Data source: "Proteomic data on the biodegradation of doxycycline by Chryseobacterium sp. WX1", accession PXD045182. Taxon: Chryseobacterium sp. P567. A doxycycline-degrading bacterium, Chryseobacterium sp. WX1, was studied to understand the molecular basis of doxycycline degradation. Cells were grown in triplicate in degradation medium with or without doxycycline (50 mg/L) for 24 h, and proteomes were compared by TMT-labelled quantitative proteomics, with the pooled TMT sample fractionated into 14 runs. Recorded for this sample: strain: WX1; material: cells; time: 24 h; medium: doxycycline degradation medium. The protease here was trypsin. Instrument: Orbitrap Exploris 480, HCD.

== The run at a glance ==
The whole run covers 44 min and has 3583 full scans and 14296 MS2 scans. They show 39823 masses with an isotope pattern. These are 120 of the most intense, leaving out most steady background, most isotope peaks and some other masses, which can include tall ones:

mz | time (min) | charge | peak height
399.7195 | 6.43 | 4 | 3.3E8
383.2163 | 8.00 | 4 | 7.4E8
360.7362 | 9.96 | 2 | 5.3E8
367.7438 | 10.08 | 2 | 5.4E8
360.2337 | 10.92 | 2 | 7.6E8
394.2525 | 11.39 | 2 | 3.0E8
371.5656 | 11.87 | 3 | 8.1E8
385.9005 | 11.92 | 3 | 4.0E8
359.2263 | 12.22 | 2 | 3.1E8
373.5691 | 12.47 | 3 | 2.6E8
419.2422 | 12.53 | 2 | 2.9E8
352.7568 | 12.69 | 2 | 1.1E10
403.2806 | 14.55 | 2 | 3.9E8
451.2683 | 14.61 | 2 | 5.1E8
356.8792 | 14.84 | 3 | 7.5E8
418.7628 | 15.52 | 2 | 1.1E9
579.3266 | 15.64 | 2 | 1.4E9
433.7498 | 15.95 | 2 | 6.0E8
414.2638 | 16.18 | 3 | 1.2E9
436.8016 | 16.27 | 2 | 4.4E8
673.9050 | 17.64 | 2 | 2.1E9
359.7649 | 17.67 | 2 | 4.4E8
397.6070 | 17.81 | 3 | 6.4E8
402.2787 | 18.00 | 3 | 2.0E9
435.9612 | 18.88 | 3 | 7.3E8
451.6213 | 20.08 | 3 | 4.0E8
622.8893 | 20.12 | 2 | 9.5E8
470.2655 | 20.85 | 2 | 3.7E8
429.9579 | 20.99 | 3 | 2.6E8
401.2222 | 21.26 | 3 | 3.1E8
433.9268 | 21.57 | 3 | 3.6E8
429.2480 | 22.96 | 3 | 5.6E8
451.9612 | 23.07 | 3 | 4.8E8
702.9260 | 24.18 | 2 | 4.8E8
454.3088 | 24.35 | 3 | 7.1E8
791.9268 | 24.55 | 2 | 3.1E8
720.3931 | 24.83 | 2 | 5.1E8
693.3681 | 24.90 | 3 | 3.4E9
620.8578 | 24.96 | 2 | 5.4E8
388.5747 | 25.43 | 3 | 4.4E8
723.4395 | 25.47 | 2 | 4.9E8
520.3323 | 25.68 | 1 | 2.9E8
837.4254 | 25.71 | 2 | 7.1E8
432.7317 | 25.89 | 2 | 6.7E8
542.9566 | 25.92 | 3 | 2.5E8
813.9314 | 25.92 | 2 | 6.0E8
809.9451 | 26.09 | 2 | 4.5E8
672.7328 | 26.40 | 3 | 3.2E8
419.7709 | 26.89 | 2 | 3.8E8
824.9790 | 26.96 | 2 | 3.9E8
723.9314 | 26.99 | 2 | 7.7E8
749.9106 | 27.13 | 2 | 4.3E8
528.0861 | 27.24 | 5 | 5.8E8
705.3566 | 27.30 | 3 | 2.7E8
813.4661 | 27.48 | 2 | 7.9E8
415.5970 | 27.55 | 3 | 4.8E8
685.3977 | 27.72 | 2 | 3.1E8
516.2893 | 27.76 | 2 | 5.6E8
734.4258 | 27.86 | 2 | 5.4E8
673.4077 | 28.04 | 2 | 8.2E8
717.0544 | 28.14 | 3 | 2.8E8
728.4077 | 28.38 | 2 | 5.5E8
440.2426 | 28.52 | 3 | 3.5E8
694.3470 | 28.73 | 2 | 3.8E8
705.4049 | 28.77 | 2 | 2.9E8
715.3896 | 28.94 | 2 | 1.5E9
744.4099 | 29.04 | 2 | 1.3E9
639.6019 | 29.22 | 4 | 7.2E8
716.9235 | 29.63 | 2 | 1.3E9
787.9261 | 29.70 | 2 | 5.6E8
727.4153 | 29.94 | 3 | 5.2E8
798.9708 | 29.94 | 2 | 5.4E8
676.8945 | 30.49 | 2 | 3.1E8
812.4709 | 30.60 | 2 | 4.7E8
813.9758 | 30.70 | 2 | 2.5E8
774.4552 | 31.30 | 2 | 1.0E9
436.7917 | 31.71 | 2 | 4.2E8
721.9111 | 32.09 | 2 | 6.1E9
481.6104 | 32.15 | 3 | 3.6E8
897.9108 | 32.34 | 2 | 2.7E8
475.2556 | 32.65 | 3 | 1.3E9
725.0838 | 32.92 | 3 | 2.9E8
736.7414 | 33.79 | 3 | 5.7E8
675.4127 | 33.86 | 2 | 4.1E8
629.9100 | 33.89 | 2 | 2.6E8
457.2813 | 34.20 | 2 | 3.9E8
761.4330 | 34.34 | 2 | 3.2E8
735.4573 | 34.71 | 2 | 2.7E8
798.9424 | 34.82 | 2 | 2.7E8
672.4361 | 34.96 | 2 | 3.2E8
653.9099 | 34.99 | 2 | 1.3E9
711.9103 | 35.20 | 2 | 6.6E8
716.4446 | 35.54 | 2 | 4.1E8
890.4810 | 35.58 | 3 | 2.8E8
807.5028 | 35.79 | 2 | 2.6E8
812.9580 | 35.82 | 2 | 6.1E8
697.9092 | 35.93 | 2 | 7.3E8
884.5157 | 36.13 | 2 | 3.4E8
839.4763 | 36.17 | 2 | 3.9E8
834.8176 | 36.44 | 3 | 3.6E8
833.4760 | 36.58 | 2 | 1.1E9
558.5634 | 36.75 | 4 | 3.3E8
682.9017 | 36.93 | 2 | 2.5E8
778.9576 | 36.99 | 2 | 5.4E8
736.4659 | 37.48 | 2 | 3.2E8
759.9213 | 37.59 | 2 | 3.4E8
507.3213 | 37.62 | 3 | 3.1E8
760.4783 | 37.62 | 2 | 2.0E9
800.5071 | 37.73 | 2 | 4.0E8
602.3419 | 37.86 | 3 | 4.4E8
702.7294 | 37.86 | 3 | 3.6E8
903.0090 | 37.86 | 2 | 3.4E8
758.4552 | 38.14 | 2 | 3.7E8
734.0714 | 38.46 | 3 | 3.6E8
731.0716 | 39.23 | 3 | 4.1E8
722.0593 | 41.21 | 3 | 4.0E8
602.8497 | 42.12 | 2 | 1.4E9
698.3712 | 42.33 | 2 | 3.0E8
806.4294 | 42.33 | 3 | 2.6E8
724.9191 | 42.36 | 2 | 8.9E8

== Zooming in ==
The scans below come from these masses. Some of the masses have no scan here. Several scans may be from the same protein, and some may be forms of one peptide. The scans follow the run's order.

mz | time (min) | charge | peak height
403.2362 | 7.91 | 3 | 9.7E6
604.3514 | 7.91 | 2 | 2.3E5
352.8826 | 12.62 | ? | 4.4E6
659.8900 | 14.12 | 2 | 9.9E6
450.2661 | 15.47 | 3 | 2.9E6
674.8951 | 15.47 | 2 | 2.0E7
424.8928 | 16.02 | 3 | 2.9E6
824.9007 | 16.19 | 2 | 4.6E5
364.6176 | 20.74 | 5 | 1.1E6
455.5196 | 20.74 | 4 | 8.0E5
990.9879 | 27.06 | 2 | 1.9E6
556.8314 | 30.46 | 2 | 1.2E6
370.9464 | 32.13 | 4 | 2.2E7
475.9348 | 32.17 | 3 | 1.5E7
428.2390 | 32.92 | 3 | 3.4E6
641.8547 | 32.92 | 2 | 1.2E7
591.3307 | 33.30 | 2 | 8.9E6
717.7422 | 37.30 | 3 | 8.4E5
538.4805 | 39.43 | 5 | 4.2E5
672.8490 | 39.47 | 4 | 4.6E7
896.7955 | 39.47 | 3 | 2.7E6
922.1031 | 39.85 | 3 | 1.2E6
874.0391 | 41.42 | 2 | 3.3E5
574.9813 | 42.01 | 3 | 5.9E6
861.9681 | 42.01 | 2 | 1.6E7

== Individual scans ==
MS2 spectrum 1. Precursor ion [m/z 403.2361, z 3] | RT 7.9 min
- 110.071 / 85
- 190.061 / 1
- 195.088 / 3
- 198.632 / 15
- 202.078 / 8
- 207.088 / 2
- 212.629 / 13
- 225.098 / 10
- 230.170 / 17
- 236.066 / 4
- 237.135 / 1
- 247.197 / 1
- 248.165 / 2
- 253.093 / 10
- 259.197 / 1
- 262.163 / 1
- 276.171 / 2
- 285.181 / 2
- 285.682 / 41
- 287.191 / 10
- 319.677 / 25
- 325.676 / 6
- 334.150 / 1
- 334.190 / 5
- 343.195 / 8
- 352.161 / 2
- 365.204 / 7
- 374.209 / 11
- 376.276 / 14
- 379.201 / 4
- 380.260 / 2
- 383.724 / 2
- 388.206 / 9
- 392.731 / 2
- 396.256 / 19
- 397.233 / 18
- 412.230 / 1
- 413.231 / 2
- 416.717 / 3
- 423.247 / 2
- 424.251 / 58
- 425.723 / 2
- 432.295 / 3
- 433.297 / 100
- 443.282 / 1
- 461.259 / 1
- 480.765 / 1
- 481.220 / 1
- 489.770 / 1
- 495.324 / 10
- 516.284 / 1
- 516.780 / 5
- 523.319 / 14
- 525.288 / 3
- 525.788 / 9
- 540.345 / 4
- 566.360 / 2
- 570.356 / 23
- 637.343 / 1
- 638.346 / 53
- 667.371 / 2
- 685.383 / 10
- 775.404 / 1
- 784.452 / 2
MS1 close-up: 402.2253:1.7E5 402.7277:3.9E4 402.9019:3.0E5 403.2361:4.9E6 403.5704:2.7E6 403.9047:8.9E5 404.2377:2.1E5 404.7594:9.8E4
Identified fragments:
376.276: y1 +K[+229.1629]
433.297: y2 +G
570.356: y3 +H
285.682: y3^2
685.383: y4 +D
343.195: y4^2
784.452: y5 +V
392.731: y5^2
461.259: y6^2 +H
287.191: b1 +[+229.1629]-G
424.251: b2 +H
212.629: b2^2
523.319: b3 +V
262.163: b3^2
638.346: b4 +D
319.677: b4^2
775.404: b5 +H
388.206: b5^2
416.717: b6^2 +G
667.371: y4-18
334.190: y4-18^2
383.724: y5-18^2
379.201: b5-18^2
259.197: a1
396.256: a2
495.324: a3
397.233: prec-18^3
195.088: int(HG)
225.098: int(DH-28)
237.135: int(HV)
253.093: int(DH)
352.161: int(HVD)
110.071: Imm-H
230.170: cleaved tag
Shortlist: {"[+229.1629]-GHVDHGK[+229.1629]": 0.99}

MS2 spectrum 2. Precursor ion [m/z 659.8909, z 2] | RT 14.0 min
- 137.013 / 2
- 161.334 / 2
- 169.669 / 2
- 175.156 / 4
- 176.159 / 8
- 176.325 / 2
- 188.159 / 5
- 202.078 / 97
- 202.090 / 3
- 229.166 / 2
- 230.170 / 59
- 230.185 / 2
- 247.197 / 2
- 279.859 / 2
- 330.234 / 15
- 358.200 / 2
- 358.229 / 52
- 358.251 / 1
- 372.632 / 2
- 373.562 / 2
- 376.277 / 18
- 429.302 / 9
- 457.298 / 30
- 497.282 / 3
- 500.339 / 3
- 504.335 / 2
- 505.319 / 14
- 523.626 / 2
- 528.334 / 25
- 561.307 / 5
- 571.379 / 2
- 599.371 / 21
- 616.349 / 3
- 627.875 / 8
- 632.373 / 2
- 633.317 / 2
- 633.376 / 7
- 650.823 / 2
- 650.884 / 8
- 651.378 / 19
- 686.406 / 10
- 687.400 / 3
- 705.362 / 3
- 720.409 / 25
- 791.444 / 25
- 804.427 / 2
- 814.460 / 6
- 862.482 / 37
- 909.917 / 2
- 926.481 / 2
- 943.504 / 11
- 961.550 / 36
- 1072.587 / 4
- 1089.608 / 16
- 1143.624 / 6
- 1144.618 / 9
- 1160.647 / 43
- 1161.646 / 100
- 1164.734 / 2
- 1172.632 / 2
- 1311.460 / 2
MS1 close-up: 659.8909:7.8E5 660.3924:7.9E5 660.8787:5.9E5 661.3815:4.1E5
Identified fragments:
376.277: y1 +K[+229.1629]
505.319: y2 +E
633.376: y3 +Q
720.409: y4 +S
791.444: y5 +A
862.482: y6 +A
961.550: y7 +V
358.229: b1 +[+229.1629]-Q
457.298: b2 +V
528.334: b3 +A
599.371: b4 +A
686.406: b5 +S
814.460: b6 +Q
943.504: b7 +E
616.349: y3-17
926.481: b7-17
330.234: a1
429.302: a2
500.339: a3
571.379: a4
650.884: prec-18^2
651.378: prec-17^2
230.170: cleaved tag
Shortlist: {"[+229.1629]-QVAASQEK[+229.1629]": 0.99}

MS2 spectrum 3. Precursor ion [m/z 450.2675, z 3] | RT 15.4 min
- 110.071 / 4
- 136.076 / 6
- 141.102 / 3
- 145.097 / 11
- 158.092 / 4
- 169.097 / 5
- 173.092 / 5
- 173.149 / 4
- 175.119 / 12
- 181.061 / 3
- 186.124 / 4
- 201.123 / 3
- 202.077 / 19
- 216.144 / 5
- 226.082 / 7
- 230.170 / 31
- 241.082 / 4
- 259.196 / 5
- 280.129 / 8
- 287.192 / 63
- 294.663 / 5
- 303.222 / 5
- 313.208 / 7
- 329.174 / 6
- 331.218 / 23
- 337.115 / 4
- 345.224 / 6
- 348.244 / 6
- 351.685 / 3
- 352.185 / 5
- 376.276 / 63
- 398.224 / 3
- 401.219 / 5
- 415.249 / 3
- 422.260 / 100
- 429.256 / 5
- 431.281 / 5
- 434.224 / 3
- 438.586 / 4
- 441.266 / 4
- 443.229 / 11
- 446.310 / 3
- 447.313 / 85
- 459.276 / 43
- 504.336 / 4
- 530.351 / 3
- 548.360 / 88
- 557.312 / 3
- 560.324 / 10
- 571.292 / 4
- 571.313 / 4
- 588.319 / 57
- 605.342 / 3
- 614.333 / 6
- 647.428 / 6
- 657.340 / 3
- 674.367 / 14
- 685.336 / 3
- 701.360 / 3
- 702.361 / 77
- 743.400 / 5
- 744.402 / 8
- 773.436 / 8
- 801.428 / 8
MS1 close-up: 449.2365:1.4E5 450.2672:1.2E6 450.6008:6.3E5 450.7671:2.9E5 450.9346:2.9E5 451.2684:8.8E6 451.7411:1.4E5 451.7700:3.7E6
Identified fragments:
376.276: y1 +K[+229.1629]
447.313: y2 +A
548.360: y3 +T
647.428: y4 +V
331.218: b1 +[+229.1629]-T
459.276: b2 +Q
588.319: b3 +E
702.361: b4 +N
801.428: b5 +V
530.351: y3-18
441.266: b2-18
571.292: b3-17
685.336: b4-17
303.222: a1
431.281: a2
560.324: a3
674.367: a4
773.436: a5
145.097: int(TA-28)
173.092: int(TA)
201.123: int(VT)
230.170: cleaved tag
Shortlist: {"[+229.1629]-TQENVTAK[+229.1629]": 0.99}

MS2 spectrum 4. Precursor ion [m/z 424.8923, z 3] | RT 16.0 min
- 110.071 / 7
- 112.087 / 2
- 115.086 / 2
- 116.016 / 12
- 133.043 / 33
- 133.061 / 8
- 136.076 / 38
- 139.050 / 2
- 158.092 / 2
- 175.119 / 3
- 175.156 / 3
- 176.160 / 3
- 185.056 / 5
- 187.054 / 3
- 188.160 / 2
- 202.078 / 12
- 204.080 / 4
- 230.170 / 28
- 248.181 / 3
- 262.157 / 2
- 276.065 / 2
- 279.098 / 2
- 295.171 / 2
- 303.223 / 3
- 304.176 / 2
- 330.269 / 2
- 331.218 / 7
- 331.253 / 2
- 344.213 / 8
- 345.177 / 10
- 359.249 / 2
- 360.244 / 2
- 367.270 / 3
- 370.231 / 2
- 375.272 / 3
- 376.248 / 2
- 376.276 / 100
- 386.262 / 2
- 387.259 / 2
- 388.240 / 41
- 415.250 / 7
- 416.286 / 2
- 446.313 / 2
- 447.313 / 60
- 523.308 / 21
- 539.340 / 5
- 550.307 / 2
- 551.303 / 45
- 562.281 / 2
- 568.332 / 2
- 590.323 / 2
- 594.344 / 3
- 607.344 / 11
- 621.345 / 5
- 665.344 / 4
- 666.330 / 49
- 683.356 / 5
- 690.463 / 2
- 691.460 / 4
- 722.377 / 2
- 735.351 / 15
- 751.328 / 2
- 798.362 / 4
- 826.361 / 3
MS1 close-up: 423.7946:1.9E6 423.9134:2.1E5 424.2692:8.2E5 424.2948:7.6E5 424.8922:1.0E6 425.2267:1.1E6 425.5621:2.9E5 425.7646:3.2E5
Identified fragments:
376.276: y1 +K[+229.1629]
447.313: y2 +A
607.344: y3 +C[+57.0215]
304.176: y3^2
722.377: y4 +D
331.218: b1 +[+229.1629]-T
388.240: b2 +G
551.303: b3 +Y
666.330: b4 +D
826.361: b5 +C[+57.0215]
359.249: y1-17
590.323: y3-17
370.231: b2-18
303.223: a1
360.244: a2
523.308: a3
798.362: a5
276.065: int(DC[+57.0215])
279.098: int(YD)
133.043: Imm-C(cam)
136.076: Imm-Y
230.170: cleaved tag
Shortlist: {"[+229.1629]-TGYDC[+57.0215]AK[+229.1629]": 0.98}

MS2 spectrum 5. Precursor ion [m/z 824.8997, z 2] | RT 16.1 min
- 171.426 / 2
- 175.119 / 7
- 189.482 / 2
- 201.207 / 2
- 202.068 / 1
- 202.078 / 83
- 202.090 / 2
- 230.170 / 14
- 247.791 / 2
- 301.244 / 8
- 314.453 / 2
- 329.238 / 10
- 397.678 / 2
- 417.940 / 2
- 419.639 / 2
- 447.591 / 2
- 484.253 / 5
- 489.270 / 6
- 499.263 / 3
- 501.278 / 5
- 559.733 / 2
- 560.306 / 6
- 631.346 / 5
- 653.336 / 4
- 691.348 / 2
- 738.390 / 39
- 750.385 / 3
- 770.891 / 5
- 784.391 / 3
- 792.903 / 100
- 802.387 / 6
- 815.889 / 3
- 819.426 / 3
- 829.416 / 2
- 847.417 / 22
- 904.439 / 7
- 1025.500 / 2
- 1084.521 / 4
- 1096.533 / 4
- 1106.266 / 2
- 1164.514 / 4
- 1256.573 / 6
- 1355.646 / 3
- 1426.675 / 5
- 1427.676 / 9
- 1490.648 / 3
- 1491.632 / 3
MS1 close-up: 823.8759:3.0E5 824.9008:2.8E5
Identified fragments:
175.119: y1 +R
501.278: y4 +PQT
802.387: y7 +GPM[+15.9949]
329.238: b1 +[+229.1629]-V
489.270: b2 +C[+57.0215]
560.306: b3 +A
631.346: b4 +A
847.417: b6 +TD
904.439: b7 +G
484.253: y4-17
738.390: y7-64
1025.500: y10-64
1096.533: y11-64
1256.573: y12-64
301.244: a1
819.426: a6
792.903: prec-64^2
230.170: cleaved tag
Shortlist: {"[+229.1629]-VC[+57.0215]AATDGPM[+15.9949]PQTR": 0.98}

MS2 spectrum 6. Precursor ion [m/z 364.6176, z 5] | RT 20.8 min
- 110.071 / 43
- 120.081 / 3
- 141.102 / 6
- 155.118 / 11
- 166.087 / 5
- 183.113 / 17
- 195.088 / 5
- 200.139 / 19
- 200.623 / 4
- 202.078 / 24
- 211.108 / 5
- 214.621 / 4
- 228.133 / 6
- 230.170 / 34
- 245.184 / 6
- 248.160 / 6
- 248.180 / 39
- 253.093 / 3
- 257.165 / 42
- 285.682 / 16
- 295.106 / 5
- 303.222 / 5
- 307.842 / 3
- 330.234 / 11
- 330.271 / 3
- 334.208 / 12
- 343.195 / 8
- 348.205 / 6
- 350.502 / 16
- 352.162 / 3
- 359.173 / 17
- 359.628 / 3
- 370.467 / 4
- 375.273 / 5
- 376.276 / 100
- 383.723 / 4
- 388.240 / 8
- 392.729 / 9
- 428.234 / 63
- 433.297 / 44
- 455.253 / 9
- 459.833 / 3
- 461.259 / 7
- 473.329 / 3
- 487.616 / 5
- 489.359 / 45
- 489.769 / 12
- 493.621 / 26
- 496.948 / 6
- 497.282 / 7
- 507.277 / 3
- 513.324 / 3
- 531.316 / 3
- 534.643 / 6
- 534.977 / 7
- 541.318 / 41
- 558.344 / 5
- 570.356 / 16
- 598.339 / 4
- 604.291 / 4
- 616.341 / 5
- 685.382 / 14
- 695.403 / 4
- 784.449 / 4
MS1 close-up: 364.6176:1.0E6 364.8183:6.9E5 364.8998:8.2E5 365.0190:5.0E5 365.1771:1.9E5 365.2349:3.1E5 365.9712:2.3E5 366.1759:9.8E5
Relative to scan 1, this peptide measures about 611.37 Da heavier. Shared peaks include scan 1's y2, y3, y3^2, y4, y4^2, y5, y5^2 and y6^2.
Identified fragments:
376.276: y1 +K[+229.1629]
433.297: y2 +G
570.356: y3 +H
285.682: y3^2
685.382: y4 +D
343.195: y4^2
784.449: y5 +V
392.729: y5^2
461.259: y6^2 +H
307.842: y6^3
489.769: y7^2 +G
383.723: y5-18^2
616.341: y10-18^2
352.162: int(HVD)
110.071: Imm-H
230.170: cleaved tag
Shortlist: {"[+229.1629]-LNIGTIGHVDHGK[+229.1629]": 0.99}

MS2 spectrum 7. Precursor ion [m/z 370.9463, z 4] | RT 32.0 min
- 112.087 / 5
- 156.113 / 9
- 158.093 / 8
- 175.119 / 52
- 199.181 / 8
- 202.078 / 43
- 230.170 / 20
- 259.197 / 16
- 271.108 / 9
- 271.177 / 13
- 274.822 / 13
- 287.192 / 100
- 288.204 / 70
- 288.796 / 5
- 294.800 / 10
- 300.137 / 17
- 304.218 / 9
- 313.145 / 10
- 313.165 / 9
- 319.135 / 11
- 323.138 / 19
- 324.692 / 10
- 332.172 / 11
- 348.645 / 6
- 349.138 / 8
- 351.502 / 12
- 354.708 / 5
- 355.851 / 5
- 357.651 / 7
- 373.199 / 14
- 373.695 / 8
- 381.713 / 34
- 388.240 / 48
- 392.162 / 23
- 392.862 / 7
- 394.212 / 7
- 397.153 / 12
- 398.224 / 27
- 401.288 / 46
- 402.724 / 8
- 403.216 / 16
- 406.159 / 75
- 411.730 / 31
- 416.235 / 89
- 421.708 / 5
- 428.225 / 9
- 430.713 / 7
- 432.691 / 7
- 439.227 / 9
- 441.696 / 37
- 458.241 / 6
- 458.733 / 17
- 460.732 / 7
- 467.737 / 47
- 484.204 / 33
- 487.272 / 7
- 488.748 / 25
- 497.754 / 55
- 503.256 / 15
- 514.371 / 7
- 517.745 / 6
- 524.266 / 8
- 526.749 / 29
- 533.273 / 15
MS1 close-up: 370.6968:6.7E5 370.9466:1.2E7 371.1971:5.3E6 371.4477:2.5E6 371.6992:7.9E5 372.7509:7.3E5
Identified fragments: none
Shortlist: no reliable match

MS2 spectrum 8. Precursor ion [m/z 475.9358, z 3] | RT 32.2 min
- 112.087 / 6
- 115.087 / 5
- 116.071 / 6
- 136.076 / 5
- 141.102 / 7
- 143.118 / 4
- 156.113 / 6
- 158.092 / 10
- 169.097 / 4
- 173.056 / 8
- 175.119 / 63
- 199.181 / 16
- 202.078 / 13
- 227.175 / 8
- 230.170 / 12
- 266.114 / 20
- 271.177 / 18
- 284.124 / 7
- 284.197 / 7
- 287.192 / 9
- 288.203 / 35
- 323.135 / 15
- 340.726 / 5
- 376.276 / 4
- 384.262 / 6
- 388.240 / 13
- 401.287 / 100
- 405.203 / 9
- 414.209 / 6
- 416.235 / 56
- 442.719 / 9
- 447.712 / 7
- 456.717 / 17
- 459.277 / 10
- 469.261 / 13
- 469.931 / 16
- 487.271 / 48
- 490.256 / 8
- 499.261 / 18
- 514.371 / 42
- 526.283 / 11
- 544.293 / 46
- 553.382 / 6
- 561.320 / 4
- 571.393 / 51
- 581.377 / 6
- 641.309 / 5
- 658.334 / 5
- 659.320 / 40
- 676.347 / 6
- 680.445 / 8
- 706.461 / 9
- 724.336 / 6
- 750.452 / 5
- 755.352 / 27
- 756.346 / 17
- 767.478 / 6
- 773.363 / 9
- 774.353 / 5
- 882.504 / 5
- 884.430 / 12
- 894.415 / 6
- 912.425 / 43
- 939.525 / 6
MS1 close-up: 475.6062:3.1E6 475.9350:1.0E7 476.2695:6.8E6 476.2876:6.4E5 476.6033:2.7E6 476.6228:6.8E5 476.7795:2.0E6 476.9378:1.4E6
Identified fragments:
175.119: y1 +R
288.203: y2 +L
401.287: y3 +L
514.371: y4 +L
571.393: y5 +G
767.478: y7 +N[-17.0265]V
882.504: y8 +D
939.525: y9 +G
287.192: b1 +[+229.1629]-G
416.235: b2 +E
487.271: b3 +A
544.293: b4 +G
659.320: b5 +D
912.425: b8 +N[-17.0265]VG
158.092: y1-17
271.177: y2-17
384.262: y3-17
750.452: y7-17
469.261: b3-18
526.283: b4-18
641.309: b5-18
894.415: b8-18
388.240: a2
459.277: a3
884.430: a8
469.931: prec-18^3
173.056: int(GD)
199.181: int(LL-28)
227.175: int(LL)
284.197: int(GLL)
112.087: Imm-R-17
230.170: cleaved tag
Shortlist: {"[+229.1629]-GEAGDN[-17.0265]VGLLLR": 0.70, "none of these": 0.30}

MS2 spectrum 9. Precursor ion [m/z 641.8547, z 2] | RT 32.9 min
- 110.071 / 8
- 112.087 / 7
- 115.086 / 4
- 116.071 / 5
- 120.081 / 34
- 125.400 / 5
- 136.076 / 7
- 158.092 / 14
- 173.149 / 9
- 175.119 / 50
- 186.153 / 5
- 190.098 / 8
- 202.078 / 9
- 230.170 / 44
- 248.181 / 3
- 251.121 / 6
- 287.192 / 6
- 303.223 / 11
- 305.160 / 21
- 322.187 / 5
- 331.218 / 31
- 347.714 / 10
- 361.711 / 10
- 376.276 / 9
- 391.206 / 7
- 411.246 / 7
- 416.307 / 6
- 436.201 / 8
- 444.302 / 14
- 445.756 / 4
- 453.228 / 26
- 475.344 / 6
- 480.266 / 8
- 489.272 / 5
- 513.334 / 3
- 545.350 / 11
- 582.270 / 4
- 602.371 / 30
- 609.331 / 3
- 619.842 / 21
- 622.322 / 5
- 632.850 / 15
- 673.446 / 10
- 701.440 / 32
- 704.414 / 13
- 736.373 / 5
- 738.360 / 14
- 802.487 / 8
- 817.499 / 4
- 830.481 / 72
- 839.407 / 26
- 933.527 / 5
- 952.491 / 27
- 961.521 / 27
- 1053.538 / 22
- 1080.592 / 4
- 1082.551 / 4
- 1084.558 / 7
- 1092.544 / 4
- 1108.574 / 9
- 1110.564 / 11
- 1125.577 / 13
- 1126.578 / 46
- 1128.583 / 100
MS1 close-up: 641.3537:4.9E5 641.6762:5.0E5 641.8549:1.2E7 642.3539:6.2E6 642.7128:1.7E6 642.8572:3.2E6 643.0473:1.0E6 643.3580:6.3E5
Identified fragments:
175.119: y1 +R
322.187: y2 +F
453.228: y3 +M
582.270: y4 +E
738.360: y6 +GV
839.407: y7 +T
952.491: y8 +I
331.218: b1 +[+229.1629]-T
444.302: b2 +I
545.350: b3 +T
602.371: b4 +G
701.440: b5 +V
830.481: b6 +E
961.521: b7 +M
158.092: y1-17
305.160: y2-17
436.201: y3-17
303.223: a1
416.307: a2
673.446: a5
802.487: a6
933.527: a7
632.850: prec-18^2
112.087: Imm-R-17
120.081: Imm-F
230.170: cleaved tag
Shortlist: {"[+229.1629]-TITGVEMFR": 0.99}

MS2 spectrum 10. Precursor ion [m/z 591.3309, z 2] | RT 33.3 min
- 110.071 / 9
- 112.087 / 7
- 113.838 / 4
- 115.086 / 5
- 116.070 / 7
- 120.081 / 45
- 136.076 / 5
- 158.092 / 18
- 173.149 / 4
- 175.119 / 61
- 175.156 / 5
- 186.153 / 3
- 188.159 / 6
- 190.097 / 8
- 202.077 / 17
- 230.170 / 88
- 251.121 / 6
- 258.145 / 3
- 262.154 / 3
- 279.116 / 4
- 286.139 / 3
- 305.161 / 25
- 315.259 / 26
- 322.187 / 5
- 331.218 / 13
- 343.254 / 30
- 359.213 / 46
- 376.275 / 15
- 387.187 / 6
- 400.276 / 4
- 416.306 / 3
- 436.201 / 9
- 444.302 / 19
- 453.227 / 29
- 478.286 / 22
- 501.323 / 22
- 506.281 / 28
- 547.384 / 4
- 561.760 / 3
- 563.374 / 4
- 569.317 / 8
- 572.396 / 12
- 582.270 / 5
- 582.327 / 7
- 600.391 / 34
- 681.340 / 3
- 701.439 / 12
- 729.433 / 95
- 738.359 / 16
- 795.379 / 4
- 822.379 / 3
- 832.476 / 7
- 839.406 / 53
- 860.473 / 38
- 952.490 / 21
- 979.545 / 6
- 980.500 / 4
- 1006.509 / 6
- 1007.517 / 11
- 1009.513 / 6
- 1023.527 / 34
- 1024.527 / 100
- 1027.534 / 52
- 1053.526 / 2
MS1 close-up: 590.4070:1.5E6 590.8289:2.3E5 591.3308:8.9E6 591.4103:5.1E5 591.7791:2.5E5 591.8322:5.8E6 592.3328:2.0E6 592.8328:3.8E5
Compared with scan 9, this peptide measures about 101.05 Da lighter. Shared peaks include that scan's y1, y2, y3, y4, y6 and y7. Moved by the same mass: that scan's b2 to 343.254 (b1 here), b3 to 444.302 (b2 here), b4 to 501.323 (b3 here), b5 to 600.391 (b4 here), b6 to 729.433 (b5 here).
Identified fragments:
175.119: y1 +R
322.187: y2 +F
453.227: y3 +M
582.270: y4 +E
681.340: y5 +V
738.359: y6 +G
839.406: y7 +T
343.254: b1 +[+229.1629]-I
444.302: b2 +T
501.323: b3 +G
600.391: b4 +V
729.433: b5 +E
860.473: b6 +M
158.092: y1-17
305.161: y2-17
436.201: y3-17
822.379: y7-17
315.259: a1
416.306: a2
572.396: a4
701.439: a5
832.476: a6
582.327: prec-18^2
251.121: int(MF-28)
258.145: int(TGV)
279.116: int(MF)
286.139: int(GVE)
387.187: int(TGVE)
112.087: Imm-R-17
120.081: Imm-F
230.170: cleaved tag
Shortlist: {"[+229.1629]-ITGVEMFR": 0.99}

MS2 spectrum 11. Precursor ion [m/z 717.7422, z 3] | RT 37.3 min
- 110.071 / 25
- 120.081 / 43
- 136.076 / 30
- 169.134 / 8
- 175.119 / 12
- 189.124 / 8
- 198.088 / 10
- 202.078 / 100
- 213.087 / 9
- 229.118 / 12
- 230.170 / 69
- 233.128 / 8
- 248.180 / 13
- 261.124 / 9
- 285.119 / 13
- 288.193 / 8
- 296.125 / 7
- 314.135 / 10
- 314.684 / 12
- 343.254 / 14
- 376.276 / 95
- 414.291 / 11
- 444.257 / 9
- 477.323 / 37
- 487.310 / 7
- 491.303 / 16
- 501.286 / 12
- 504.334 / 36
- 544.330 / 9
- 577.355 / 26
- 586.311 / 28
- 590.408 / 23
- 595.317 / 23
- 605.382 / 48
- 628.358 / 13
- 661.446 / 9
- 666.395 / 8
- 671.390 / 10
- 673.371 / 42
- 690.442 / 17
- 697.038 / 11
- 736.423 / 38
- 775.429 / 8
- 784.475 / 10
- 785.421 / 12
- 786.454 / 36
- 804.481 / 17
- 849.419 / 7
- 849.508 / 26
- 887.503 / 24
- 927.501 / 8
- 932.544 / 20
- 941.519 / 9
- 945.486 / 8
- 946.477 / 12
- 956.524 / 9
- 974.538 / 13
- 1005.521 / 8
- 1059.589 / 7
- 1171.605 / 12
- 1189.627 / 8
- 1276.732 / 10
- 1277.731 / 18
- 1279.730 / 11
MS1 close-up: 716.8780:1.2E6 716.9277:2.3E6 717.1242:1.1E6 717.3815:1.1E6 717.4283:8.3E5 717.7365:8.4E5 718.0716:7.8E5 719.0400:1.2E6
Identified fragments:
376.276: y1 +K[+229.1629]
504.334: y2 +Q
605.382: y3 +T
736.423: y4 +M
849.508: y5 +L
544.330: b3 +[+229.1629]-SNL
673.371: b4 +E
786.454: b5 +L
887.503: b6 +T
974.538: b7 +S
1189.627: b9 +NT
487.310: y2-17
956.524: b7-18
1171.605: b9-18
230.170: cleaved tag
Shortlist: {"[+229.1629]-SNLELTSNTLLMTQK[+229.1629]": 0.99}

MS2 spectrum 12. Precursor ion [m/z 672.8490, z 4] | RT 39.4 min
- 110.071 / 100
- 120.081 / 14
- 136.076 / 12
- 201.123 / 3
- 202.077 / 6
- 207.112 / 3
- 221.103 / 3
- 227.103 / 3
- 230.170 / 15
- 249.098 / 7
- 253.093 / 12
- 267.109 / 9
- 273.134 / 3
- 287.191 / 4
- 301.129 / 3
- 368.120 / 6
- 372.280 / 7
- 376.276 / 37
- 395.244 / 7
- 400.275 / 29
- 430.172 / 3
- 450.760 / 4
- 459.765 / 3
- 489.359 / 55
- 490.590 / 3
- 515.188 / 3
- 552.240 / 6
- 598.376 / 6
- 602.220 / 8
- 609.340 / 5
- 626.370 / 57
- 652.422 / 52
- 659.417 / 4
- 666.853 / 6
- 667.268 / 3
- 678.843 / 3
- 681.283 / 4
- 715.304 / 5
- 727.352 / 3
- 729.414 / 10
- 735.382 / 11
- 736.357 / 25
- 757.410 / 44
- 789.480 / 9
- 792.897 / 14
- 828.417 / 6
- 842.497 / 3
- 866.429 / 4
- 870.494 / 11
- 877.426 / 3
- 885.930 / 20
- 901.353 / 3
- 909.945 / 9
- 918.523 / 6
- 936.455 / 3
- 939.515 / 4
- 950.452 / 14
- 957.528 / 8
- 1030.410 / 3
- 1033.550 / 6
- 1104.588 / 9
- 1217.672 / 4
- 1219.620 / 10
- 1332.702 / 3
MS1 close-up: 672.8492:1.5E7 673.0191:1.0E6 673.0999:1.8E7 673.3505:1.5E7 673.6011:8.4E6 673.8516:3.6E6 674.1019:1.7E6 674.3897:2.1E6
Identified fragments:
376.276: y1 +K[+229.1629]
489.359: y2 +L
652.422: y3 +Y
789.480: y4 +H
395.244: y4^2
918.523: y5 +E
459.765: y5^2
1033.550: y6 +D
1217.672: y8 +LA
609.340: y8^2
1332.702: y9 +D
666.853: y9^2
735.382: y10^2 +H
490.590: y10^3
866.429: y12^2 +FD
909.945: y13^2 +S
287.191: b1 +[+229.1629]-G
400.275: b2 +L
626.370: b4 +PE
757.410: b5 +M
870.494: b6 +I
957.528: b7 +S
1104.588: b8 +F
1219.620: b9 +D
678.843: b10^2 +H
736.357: b11^2 +D
792.897: b12^2 +L
828.417: b13^2 +A
885.930: b14^2 +D
950.452: b15^2 +E
450.760: y5-18^2
939.515: b7-18
727.352: b11-18^2
372.280: a2
598.376: a4
729.414: a5
842.497: a6
201.123: int(IS)
227.103: int(PE)
249.098: int(EH-18)
253.093: int(DH)
267.109: int(EH)
273.134: int(HY-28)
301.129: int(HY)
368.120: int(DHD)
430.172: int(EHY)
515.188: int(FDHD)
110.071: Imm-H
120.081: Imm-F
136.076: Imm-Y
230.170: cleaved tag
Shortlist: {"[+229.1629]-GLPEMISFDHDLADEHYLK[+229.1629]": 0.99}

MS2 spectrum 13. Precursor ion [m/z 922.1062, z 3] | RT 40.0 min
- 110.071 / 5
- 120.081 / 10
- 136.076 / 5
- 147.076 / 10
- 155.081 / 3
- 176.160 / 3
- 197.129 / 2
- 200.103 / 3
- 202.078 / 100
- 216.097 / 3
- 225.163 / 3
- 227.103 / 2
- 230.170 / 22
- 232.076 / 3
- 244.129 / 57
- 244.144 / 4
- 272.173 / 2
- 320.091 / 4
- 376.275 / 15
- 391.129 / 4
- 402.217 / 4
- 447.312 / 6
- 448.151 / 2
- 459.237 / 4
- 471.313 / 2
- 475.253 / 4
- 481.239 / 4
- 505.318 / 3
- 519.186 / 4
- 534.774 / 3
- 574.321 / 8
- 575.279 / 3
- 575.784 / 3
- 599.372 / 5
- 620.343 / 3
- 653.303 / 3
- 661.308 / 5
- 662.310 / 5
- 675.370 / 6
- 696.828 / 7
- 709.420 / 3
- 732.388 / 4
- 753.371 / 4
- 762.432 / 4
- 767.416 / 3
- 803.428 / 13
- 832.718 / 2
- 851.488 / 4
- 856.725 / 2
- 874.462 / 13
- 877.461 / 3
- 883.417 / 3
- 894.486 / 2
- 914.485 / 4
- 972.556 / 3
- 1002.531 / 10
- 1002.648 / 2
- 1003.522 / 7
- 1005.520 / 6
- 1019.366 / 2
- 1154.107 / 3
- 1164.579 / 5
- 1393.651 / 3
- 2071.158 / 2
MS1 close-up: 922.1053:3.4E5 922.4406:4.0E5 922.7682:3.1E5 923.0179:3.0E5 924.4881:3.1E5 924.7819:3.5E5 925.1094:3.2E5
Identified fragments:
147.076: y1 +Q
244.129: y2 +P
475.253: b2 +[+229.1629]-NM
574.321: b3 +V
675.370: b4 +T
732.388: b5 +G
803.428: b6 +A
874.462: b7 +A
1002.531: b8 +Q
227.103: y2-17
200.103: int(GAA)
320.091: int(M[+15.9949]DG)
391.129: int(QM[+15.9949]D)
448.151: int(QM[+15.9949]DG)
230.170: cleaved tag
Shortlist: {"[+229.1629]-NMVTGAAQM[+15.9949]DGAILVC[+57.0215]AATDGPMPQ": 0.90}

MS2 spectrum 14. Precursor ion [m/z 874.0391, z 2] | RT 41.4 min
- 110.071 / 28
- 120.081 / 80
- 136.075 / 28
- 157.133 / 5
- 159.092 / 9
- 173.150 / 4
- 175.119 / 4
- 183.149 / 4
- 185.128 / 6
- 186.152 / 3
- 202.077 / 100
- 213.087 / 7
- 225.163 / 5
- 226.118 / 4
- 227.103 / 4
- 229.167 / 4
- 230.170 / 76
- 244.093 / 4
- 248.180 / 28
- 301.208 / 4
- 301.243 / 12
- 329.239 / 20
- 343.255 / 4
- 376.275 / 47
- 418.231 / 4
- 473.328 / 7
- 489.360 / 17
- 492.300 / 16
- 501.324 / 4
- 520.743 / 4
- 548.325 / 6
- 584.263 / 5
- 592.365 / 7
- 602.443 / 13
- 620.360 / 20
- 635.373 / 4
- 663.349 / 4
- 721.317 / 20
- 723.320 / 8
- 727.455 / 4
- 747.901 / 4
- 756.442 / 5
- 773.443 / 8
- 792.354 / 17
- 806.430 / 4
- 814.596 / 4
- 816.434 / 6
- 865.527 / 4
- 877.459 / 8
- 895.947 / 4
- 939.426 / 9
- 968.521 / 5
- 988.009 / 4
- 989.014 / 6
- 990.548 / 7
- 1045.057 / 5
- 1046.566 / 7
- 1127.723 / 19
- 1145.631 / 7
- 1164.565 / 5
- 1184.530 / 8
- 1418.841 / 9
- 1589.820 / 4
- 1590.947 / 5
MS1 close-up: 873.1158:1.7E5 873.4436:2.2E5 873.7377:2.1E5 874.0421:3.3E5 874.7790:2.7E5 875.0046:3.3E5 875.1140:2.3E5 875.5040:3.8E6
Identified fragments:
376.275: y1 +K[+229.1629]
489.360: y2 +L
602.443: y3 +I
814.596: y5 +LV
1127.723: y8 +PSE
1418.841: y10 +YQ
329.239: b1 +[+229.1629]-V
492.300: b2 +Y
620.360: b3 +Q
1046.566: b7
1145.631: b8 +V
301.243: a1
592.365: a3
865.527: prec-17^2
136.075: Imm-Y
230.170: cleaved tag
Shortlist: {"[+229.1629]-VYQPSELVILK[+229.1629]": 0.90}

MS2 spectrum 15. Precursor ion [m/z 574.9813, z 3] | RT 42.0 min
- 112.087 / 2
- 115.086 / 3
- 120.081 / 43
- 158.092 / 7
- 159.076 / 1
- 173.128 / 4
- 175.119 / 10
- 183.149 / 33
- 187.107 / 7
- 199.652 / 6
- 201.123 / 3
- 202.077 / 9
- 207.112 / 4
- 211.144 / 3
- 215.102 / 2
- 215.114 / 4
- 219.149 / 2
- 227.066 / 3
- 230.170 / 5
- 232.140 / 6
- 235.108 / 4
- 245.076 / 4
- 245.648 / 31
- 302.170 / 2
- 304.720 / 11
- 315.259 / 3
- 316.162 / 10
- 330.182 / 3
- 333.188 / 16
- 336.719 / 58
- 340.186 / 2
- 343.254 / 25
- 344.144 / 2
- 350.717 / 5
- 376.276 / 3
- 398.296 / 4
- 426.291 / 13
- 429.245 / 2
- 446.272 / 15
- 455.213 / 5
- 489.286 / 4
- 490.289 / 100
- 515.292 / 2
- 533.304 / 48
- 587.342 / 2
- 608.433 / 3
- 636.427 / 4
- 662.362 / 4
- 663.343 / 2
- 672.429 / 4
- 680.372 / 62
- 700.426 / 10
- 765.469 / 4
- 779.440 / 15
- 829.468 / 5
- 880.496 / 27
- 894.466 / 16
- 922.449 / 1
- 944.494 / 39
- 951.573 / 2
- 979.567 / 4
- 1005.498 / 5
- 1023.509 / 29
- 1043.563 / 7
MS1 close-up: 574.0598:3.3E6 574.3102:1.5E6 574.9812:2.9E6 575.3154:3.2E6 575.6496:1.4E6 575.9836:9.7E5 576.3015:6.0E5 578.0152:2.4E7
Identified fragments:
175.119: y1 +R
232.140: y2 +G
333.188: y3 +T
446.272: y4 +I
533.304: y5 +S
680.372: y6 +F
779.440: y7 +V
894.466: y8 +D
1023.509: y9 +E
343.254: b1 +[+229.1629]-L
490.289: b2 +M[+15.9949]
587.342: b3 +P
700.426: b4 +I
829.468: b5 +E
944.494: b6 +D
1043.563: b7 +V
158.092: y1-17
215.114: y2-17
316.162: y3-17
429.245: y4-17
515.292: y5-18
662.362: y6-18
663.343: y6-17
1005.498: y9-18
426.291: b2-64
636.427: b4-64
765.469: b5-64
880.496: b6-64
979.567: b7-64
315.259: a1
672.429: a4
159.076: int(TG)
173.128: int(SI-28)
183.149: int(PI-28)
187.107: int(DV-28)
201.123: int(SI)
207.112: int(FS-28)
211.144: int(PI)
215.102: int(DV)
227.066: int(ED-18)
235.108: int(FS)
245.076: int(ED)
302.170: int(SIT)
340.186: int(PIE)
344.144: int(EDV)
455.213: int(PIED)
112.087: Imm-R-17
120.081: Imm-F
230.170: cleaved tag
Shortlist: {"[+229.1629]-LM[+15.9949]PIEDVFSITGR": 0.99}

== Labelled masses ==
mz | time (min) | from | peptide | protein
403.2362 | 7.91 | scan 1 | [+229.1629]-GHVDHGK[+229.1629] | tuf
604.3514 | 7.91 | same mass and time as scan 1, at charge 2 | [+229.1629]-GHVDHGK[+229.1629] | tuf
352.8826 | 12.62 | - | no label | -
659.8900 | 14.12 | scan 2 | [+229.1629]-QVAASQEK[+229.1629] | Efflux transporter outer membrane subunit (A0A411DKA8)
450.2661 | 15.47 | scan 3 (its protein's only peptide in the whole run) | [+229.1629]-TQENVTAK[+229.1629] | NAD-dependent epimerase/dehydratase family protein (A0A411DPS9) (rests on one peptide)
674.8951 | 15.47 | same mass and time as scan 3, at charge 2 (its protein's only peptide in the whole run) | [+229.1629]-TQENVTAK[+229.1629] | NAD-dependent epimerase/dehydratase family protein (A0A411DPS9) (rests on one peptide)
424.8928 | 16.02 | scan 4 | [+229.1629]-TGYDC[+57.0215]AK[+229.1629] | Cyclic-phosphate processing Receiver domain-containing protein (A0A411DPP4)
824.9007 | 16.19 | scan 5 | [+229.1629]-VC[+57.0215]AATDGPM[+15.9949]PQTR | tuf
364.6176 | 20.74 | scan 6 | [+229.1629]-LNIGTIGHVDHGK[+229.1629] | tuf
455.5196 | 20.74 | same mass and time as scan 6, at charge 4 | [+229.1629]-LNIGTIGHVDHGK[+229.1629] | tuf
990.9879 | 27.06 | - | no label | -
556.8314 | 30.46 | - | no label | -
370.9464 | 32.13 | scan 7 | no label | -
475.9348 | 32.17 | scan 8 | [+229.1629]-GEAGDN[-17.0265]VGLLLR (uncertain) | tuf, if the peptide is right
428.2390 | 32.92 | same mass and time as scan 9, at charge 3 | [+229.1629]-TITGVEMFR | tuf
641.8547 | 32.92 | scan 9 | [+229.1629]-TITGVEMFR | tuf
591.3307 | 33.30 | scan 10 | [+229.1629]-ITGVEMFR | tuf
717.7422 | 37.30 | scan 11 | [+229.1629]-SNLELTSNTLLMTQK[+229.1629] | Efflux transporter outer membrane subunit (A0A411DKA8)
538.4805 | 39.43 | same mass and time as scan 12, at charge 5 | [+229.1629]-GLPEMISFDHDLADEHYLK[+229.1629] | Cyclic-phosphate processing Receiver domain-containing protein (A0A411DPP4)
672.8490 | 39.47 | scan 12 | [+229.1629]-GLPEMISFDHDLADEHYLK[+229.1629] | Cyclic-phosphate processing Receiver domain-containing protein (A0A411DPP4)
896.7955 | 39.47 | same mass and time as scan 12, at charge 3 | [+229.1629]-GLPEMISFDHDLADEHYLK[+229.1629] | Cyclic-phosphate processing Receiver domain-containing protein (A0A411DPP4)
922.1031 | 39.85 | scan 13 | [+229.1629]-NMVTGAAQM[+15.9949]DGAILVC[+57.0215]AATDGPMPQ | tuf
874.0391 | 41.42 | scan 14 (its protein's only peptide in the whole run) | [+229.1629]-VYQPSELVILK[+229.1629] | Phosphoribosylpyrophosphate synthetase (A0A411DSE5) (rests on one peptide)
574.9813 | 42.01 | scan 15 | [+229.1629]-LM[+15.9949]PIEDVFSITGR | tuf
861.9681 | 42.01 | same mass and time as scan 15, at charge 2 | [+229.1629]-LM[+15.9949]PIEDVFSITGR | tuf

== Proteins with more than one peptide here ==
- Scans 1, 5, 6, 9, 10, 13 and 15: 7 peptides of Elongation factor Tu (tuf, A0A411DI46, Chryseobacterium indologenes). These scans cover residues 13-25, 91-117, 212-224 and 256-264 of its 395 residues. Scan 8 may belong here too.
- Scans 2 and 11: 2 peptides of Efflux transporter outer membrane subunit (EU348_06055, A0A411DKA8, Chryseobacterium indologenes). These scans cover residues 82-89 and 198-212 of its 470 residues.
- Scans 4 and 12: 2 peptides of Cyclic-phosphate processing Receiver domain-containing protein (EU348_14580, A0A411DPP4, Chryseobacterium indologenes). These scans cover residues 50-68 and 78-84 of its 123 residues.